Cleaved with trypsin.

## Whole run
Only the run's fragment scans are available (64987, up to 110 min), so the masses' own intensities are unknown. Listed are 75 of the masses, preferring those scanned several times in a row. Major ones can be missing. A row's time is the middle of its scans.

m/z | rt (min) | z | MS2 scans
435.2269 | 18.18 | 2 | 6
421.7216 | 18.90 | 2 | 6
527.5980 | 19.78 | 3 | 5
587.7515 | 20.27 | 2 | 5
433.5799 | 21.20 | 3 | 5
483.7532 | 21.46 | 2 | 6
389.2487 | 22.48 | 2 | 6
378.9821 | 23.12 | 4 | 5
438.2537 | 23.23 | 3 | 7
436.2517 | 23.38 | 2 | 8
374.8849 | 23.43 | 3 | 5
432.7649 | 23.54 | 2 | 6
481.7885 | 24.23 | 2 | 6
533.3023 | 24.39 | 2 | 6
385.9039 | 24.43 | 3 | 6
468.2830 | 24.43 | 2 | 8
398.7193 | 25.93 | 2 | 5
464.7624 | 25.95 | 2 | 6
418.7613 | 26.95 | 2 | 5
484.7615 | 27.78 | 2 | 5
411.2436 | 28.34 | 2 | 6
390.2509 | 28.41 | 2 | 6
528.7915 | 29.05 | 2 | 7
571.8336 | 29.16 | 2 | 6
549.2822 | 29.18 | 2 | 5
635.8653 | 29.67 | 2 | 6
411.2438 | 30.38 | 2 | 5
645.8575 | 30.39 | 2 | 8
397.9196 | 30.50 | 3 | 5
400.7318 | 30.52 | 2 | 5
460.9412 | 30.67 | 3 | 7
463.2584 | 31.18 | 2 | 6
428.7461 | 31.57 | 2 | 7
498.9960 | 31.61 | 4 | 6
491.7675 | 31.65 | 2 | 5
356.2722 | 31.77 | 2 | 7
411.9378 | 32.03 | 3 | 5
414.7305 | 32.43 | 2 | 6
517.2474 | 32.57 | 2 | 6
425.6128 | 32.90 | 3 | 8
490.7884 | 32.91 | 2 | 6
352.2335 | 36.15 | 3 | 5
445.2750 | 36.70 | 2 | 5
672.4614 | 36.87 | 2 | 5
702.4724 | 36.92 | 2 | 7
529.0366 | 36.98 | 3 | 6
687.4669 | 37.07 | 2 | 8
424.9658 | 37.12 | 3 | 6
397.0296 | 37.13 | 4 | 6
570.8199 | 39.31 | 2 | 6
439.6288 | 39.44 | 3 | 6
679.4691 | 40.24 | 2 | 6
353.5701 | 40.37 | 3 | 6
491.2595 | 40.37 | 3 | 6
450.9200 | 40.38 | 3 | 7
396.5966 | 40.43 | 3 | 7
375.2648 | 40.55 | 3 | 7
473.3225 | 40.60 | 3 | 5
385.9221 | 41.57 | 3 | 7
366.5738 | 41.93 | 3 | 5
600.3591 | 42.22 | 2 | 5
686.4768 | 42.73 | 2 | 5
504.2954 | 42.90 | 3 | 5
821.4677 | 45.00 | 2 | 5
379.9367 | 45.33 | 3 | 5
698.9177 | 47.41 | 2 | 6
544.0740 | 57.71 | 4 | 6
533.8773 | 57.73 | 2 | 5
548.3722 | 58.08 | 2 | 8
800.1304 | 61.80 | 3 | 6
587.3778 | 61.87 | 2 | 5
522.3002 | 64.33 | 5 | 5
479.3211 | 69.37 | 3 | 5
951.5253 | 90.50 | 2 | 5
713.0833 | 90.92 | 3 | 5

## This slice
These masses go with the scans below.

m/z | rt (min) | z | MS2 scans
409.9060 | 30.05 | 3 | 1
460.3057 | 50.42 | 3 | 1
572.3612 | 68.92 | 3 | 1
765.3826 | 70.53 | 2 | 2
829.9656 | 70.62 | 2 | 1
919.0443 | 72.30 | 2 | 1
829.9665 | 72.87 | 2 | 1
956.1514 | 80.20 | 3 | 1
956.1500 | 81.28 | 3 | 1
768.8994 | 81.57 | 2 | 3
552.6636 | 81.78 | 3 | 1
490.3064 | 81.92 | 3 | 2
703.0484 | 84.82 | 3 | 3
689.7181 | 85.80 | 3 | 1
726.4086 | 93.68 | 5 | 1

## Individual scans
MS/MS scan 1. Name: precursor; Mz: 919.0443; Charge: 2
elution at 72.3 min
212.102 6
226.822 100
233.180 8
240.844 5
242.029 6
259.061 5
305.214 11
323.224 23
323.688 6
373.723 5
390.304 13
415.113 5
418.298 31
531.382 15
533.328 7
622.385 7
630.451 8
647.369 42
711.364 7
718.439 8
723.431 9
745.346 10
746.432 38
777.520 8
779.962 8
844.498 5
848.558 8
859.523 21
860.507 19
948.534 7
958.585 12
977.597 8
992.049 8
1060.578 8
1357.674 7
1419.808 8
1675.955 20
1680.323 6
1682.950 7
Best hit: [TMTpro]-ILVFAEHTNGK[TMTpro] (confidence 99%)
Matched peaks:
cleaved tag 305.214
a1 390.304
b1 418.298
b2 531.382
y3 622.385
b3 630.451
y4 723.431
b4 777.520
b5 848.558
b6 977.597
y7 1060.578
y10 1419.808

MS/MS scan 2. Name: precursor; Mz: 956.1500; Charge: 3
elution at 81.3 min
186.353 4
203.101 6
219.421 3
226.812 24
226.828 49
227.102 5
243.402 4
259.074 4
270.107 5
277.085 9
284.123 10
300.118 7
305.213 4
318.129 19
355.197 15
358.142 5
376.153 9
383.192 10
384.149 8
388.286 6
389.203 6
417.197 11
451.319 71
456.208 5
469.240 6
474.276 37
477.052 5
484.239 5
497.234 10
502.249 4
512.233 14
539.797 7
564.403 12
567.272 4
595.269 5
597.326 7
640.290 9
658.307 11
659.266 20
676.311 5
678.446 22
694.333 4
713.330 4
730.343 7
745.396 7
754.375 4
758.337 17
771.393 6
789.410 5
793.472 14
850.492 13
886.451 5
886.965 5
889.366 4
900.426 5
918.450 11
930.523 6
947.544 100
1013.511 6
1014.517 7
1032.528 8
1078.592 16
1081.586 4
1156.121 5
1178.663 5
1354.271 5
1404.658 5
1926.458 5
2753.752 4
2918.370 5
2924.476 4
Best hit: TTDVTGTIELPEGVEM[Oxidation]VMPGDNIK[TMTpro] (confidence 90%); alternatively TTDVTGTIELP[Oxidation]EGVEMVMPGDNIK[TMTpro] (confidence 5%)
These differ only in where the modification sits.
Matched peaks, assuming the first:
b2 203.101
internal PE 227.102
internal EM[Oxidation]-H2O 259.074
internal PGD 270.107
internal EM[Oxidation] 277.085
internal PEG 284.123
b3-H2O 300.118
cleaved tag 305.213
b3 318.129
internal VEM[Oxidation]-H2O 358.142
internal VEM[Oxidation] 376.153
internal PEGV 383.192
internal PGDN 384.149
a4 389.203
b4 417.197
y1 451.319
y6++ 474.276
internal PGDNI 497.234
internal PEGVE 512.233
y7++ 539.797
y2 564.403
b7-H2O 658.307
internal PEGVEM[Oxidation] 659.266
b7 676.311
y3 678.446
b8-H2O 771.393
y4 793.472
y5 850.492
b9-H2O 900.426
y6-NH3 930.523
y6 947.544
b10-H2O 1013.511
b10-H2O M+1 1014.517
y7 1078.592

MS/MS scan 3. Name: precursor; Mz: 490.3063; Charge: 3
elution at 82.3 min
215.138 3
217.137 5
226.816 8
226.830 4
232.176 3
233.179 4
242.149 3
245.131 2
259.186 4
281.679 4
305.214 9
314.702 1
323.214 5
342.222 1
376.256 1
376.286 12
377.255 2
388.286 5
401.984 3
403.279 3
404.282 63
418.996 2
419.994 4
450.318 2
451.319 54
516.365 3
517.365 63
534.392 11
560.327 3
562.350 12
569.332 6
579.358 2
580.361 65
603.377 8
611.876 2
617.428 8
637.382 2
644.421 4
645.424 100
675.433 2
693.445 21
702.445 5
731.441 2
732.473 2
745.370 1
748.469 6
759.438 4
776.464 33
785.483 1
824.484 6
Best hit: [TMTpro]-VLQMLEK[TMTpro] (confidence 99%)
Matched peaks:
internal ML-CO 217.137
internal LQ 242.149
internal ML 245.131
y2-H2O++ 281.679
cleaved tag 305.214
a1 376.286
b1 404.282
y1 451.319
b2 517.365
y2-H2O 562.350
y2 580.361
a3 617.428
b3 645.424
y3-H2O 675.433
y3 693.445
a4 748.469
b4-NH3 759.438
b4 776.464
y4 824.484

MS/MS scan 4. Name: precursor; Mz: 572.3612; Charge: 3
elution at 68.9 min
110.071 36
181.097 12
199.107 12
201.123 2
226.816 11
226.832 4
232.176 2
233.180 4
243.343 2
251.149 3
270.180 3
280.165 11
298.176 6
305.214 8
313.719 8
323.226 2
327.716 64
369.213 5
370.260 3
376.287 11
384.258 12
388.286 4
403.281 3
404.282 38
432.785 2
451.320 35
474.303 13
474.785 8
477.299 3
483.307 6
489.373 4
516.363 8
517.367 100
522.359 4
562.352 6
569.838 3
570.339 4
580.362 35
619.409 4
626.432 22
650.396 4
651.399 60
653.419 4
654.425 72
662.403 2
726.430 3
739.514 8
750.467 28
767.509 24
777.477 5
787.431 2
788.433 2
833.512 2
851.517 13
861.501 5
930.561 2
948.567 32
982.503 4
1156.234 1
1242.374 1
Best hit: [TMTpro]-VLHLPTVAEK[TMTpro] (confidence 99%)
Matched peaks:
imm H 110.071
internal PT-H2O 181.097
internal PT 199.107
internal TV 201.123
internal LH 251.149
internal PTV-H2O 280.165
internal PTV 298.176
cleaved tag 305.214
b3++ 327.716
internal PTVA 369.213
a1 376.287
b4++ 384.258
b1 404.282
b5++ 432.785
y1 451.320
b6-H2O++ 474.303
y6++ 474.785
b6++ 483.307
a2 489.373
b2 517.367
y2-H2O 562.352
y2 580.362
a3 626.432
y3 651.399
b3 654.425
a4 739.514
y4 750.467
b4 767.509
y5-H2O 833.512
y5 851.517
y6-H2O 930.561
y6 948.567

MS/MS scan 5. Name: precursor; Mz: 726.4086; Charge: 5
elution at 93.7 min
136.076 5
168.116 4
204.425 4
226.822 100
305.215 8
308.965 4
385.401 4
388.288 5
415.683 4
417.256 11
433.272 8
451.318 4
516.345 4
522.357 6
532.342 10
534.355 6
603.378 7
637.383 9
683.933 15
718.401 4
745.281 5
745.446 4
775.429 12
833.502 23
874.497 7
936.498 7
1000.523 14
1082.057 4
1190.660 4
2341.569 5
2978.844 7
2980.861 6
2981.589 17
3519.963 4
Best hit: [TMTpro]-QVAN[Deamidated]GVVDAFVHTVEQYVTK[TMTpro]PVDAK[TMTpro] (confidence 99%)
Matched peaks:
imm Y 136.076
cleaved tag 305.215
y5++ 417.256
b1 433.272
y1 451.318
internal TK[TMTpro]-H2O 516.345
y2 522.357
b2 532.342
internal TK[TMTpro] 534.355
b3 603.378
y3 637.383
y7++ 683.933
b4 718.401
b5 775.429
y5 833.502
b6 874.497
b15++ 936.498
b16++ 1000.523
b17++ 1082.057

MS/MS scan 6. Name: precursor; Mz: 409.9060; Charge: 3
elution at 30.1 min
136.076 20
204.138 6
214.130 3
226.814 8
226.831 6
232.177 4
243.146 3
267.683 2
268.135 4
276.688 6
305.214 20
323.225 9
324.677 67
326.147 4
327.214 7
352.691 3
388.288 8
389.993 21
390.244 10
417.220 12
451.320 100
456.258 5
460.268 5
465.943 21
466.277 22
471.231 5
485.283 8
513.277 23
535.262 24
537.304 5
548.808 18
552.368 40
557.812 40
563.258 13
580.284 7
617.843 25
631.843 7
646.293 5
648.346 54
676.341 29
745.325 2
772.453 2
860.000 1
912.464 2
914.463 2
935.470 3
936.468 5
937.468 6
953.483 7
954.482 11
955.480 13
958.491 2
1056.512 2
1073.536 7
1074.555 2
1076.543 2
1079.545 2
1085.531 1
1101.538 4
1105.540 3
Best hit: LGREGYTK[TMTpro] (confidence 99%)
Matched peaks:
imm Y 136.076
y2-H2O++ 267.683
y2++ 276.688
cleaved tag 305.214
b3 327.214
y1 451.320
b4 456.258
a5 485.283
b5 513.277
y7-H2O++ 548.808
y2 552.368
y7++ 557.812
a6 648.346
b6 676.341
y4 772.453

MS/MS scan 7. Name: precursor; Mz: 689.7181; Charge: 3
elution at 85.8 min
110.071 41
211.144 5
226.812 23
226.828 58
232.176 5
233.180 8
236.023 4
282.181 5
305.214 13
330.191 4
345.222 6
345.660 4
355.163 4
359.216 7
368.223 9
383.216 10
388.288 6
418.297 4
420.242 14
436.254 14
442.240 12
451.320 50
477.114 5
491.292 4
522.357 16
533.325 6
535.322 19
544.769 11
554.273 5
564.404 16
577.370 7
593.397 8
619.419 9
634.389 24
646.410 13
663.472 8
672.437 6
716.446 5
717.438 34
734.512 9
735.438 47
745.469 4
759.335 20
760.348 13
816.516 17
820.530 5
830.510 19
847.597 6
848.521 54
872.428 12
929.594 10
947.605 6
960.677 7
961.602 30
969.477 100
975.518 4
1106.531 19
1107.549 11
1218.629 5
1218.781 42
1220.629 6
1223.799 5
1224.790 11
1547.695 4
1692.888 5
Best hit: [TMTpro]-MVVTLIHPIAMDD[Dehydrated]GLR (confidence 75%); alternatively [TMTpro]-MVVTLIHPIAMD[Dehydrated]DGLR (confidence 10%)
These differ only in where the modification sits.
Matched peaks, assuming the first:
imm H 110.071
internal PI 211.144
internal PIA 282.181
cleaved tag 305.214
y3 345.222
b1 436.254
y4 442.240
b2 535.322
y10-H2O++ 544.769
b3 634.389
b4 735.438
y7 759.335
a5 820.530
b5-H2O 830.510
b5 848.521
y8 872.428
b6 961.602
y9 969.477
y10 1106.531

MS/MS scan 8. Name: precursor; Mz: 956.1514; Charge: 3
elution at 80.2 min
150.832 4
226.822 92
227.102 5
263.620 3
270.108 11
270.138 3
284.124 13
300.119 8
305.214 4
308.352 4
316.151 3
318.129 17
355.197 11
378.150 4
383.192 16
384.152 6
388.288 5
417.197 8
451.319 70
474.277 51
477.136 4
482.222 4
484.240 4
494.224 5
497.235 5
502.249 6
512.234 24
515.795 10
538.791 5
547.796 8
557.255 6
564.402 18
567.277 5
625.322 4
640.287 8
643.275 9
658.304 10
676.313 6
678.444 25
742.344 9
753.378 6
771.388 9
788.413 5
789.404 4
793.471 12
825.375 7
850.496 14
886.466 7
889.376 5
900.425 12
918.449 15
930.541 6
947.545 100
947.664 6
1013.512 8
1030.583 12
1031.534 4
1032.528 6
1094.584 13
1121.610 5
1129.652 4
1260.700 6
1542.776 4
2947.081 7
Same precursor as scan 2. A modification may sit on another residue here, which would move the fragments between the two sites. Recurring here: that scan's b7, y1, y2, y3, y4, y5, y6 and y6++.
Best hit: TTDVTGTIELPEGVEMVM[Oxidation]PGDNIK[TMTpro] (confidence 99%)
Matched peaks:
internal PE 227.102
internal PGD 270.108
internal PEG 284.124
b3-H2O 300.119
cleaved tag 305.214
internal TDV 316.151
b3 318.129
internal MVM[Oxidation] 378.150
internal PEGV 383.192
internal PGDN 384.152
b4 417.197
y1 451.319
y6++ 474.277
internal PGDNI 497.235
internal PEGVE 512.234
y7-CH4SO++ 515.795
y7-H2O++ 538.791
y7++ 547.796
b6-H2O 557.255
y2 564.402
internal PEGVEM 643.275
b7-H2O 658.304
b7 676.313
y3 678.444
b8-H2O 771.388
b8 789.404
y4 793.471
y5 850.496
b9-H2O 900.425
b9 918.449
y6 947.545
b10-H2O 1013.512
y7-CH4SO 1030.583
b10 1031.534
y7 1094.584
y8-CH4SO 1129.652
y9-CH4SO 1260.700

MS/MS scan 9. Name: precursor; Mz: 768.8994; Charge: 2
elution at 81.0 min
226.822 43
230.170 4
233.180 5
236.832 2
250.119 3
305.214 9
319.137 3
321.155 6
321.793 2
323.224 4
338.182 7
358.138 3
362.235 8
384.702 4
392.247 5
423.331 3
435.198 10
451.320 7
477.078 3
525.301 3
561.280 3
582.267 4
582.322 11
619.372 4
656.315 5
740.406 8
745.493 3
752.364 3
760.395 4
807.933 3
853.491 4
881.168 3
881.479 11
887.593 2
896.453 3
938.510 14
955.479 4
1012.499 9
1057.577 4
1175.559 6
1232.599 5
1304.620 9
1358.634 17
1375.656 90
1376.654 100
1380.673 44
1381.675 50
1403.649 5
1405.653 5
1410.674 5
Best hit: [TMTpro]-GYGWLGFNYR (confidence 99%)
Matched peaks:
cleaved tag 305.214
y2-NH3 321.155
y2 338.182
b1 362.235
y3-NH3 435.198
b2 525.301
y4-NH3 582.267
b3 582.322
y5 656.315
y6-NH3 752.364
parent-NH3++ 760.395
a5 853.491
b5 881.479
b6 938.510
y7 955.479
y8 1012.499
y9 1175.559

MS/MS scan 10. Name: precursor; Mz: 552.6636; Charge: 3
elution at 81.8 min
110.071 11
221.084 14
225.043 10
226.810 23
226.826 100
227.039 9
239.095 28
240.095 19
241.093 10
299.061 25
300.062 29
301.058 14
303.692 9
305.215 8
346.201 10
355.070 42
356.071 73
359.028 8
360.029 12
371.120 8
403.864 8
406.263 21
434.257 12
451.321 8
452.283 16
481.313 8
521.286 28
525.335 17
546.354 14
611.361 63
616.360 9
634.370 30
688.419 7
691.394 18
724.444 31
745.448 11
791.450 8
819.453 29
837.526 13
Best hit: [TMTpro]-ESIGQLISVLHR (confidence 99%)
Matched peaks:
imm H 110.071
cleaved tag 305.215
a1 406.263
b1 434.257
b2 521.286
y5 611.361
b3-H2O 616.360
b3 634.370
b4 691.394
y6 724.444
b5 819.453
y7 837.526

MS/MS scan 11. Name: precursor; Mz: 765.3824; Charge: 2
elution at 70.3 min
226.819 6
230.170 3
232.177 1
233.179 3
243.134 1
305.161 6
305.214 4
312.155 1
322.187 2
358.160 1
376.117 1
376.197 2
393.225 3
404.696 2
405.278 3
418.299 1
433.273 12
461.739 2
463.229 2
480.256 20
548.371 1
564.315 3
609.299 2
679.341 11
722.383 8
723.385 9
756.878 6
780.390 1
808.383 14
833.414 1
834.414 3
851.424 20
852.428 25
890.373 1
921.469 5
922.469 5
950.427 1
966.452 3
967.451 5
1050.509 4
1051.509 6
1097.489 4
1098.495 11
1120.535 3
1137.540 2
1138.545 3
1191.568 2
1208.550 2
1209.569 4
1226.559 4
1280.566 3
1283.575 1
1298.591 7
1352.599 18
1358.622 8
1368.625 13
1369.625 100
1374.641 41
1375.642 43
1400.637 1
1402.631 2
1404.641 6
Best hit: [TMTpro]-QMDELESAFR (confidence 99%)
Matched peaks:
y2-NH3 305.161
cleaved tag 305.214
y2 322.187
internal DEL 358.160
internal MDE 376.117
y3-NH3 376.197
y3 393.225
a1 405.278
b1 433.273
y4-NH3 463.229
y4 480.256
b2 564.315
y5 609.299
b3 679.341
y6 722.383
a4 780.390
b4 808.383
y7-H2O 833.414
y7 851.424
b5 921.469
b5 M+1 922.469
y8 966.452
b6 1050.509
y9 1097.489
b7 1137.540

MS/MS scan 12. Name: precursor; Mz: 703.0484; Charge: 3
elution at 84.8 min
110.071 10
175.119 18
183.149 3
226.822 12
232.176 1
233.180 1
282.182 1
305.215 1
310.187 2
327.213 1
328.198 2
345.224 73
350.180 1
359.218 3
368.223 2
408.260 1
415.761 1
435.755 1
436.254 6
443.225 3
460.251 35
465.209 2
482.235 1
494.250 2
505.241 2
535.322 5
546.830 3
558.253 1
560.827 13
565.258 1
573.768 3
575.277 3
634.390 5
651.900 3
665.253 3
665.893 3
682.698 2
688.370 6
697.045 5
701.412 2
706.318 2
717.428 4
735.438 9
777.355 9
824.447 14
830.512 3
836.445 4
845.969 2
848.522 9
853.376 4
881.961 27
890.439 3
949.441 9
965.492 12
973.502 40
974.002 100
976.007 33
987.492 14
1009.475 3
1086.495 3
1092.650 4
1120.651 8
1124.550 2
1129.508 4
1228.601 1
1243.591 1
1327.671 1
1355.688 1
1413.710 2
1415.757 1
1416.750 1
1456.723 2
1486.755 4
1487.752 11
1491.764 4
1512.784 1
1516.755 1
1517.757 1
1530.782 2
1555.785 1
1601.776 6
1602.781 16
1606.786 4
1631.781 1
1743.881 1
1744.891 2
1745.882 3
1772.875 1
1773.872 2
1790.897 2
Best hit: none found

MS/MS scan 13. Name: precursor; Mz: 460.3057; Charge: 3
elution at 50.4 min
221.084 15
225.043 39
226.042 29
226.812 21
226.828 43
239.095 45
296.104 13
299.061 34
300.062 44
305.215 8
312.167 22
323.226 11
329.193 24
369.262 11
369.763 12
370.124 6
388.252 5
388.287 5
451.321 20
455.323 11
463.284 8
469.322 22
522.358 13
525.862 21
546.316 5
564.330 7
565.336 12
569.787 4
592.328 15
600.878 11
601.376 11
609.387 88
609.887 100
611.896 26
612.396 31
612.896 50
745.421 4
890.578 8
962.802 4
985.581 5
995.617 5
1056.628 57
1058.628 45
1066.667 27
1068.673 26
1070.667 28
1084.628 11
Best hit: unassigned

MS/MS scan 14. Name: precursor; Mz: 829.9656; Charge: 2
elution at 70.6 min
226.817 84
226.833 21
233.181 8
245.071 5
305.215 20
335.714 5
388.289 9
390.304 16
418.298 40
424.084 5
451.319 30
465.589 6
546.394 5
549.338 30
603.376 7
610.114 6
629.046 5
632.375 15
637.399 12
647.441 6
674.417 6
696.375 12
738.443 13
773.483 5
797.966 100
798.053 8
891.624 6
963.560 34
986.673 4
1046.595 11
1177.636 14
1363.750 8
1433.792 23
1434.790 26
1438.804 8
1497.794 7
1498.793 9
Best hit: [TMTpro]-IMM[Oxidation]PQTWK[TMTpro] (confidence 98%)
Matched peaks:
cleaved tag 305.215
a1 390.304
b1 418.298
y1 451.319
b2 549.338
b3-CH4SO 632.375
y2 637.399
b3 696.375
y3 738.443
parent-CH4SO++ 797.966
y5 963.560
y6-CH4SO 1046.595
y7-CH4SO 1177.636

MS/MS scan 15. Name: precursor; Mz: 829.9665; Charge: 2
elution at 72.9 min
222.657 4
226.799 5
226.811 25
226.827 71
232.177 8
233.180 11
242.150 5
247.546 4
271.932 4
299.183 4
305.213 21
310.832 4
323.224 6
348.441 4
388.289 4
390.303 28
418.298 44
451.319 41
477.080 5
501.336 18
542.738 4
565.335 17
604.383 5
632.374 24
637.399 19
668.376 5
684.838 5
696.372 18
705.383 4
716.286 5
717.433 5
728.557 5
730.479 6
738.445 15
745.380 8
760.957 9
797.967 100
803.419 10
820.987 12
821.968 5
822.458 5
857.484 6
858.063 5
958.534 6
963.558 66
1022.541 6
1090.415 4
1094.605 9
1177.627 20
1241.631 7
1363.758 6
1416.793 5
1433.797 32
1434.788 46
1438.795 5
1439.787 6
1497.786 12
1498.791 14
Same precursor as scan 14, but 2 min later. A modification may sit on another residue here, which would move the fragments between the two sites. The peaks in common include that scan's b1, b3, y1, y2, y3 and y5.
Best hit: [TMTpro]-IM[Oxidation]MPQTWK[TMTpro] (confidence 99%)
Matched peaks:
cleaved tag 305.213
a1 390.303
b1 418.298
y1 451.319
b2-CH4SO 501.336
b2 565.335
b3-CH4SO 632.374
y2 637.399
a3 668.376
b3 696.372
y3 738.445
parent-CH4SO++ 797.967
b5-CH4SO 857.484
b6-CH4SO 958.534
y5 963.558
b6 1022.541
y6 1094.605
y7-CH4SO 1177.627
y7 1241.631

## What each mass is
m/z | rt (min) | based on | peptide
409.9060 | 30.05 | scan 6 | LGREGYTK[TMTpro]
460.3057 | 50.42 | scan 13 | no label
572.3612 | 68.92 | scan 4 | [TMTpro]-VLHLPTVAEK[TMTpro]
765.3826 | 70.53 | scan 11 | [TMTpro]-QMDELESAFR
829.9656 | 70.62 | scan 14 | [TMTpro]-IMM[Oxidation]PQTWK[TMTpro]
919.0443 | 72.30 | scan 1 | [TMTpro]-ILVFAEHTNGK[TMTpro]
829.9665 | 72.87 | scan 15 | [TMTpro]-IM[Oxidation]MPQTWK[TMTpro]
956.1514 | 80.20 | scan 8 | TTDVTGTIELPEGVEMVM[Oxidation]PGDNIK[TMTpro]
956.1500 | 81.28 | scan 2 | TTDVTGTIELPEGVEM[Oxidation]VMPGDNIK[TMTpro] (site uncertain)
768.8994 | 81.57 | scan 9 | [TMTpro]-GYGWLGFNYR
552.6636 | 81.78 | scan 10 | [TMTpro]-ESIGQLISVLHR
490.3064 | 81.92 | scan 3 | [TMTpro]-VLQMLEK[TMTpro]
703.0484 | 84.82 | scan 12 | no label
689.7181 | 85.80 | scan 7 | [TMTpro]-MVVTLIHPIAMDD[Dehydrated]GLR (site uncertain)
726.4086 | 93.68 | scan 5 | [TMTpro]-QVAN[Deamidated]GVVDAFVHTVEQYVTK[TMTpro]PVDAK[TMTpro]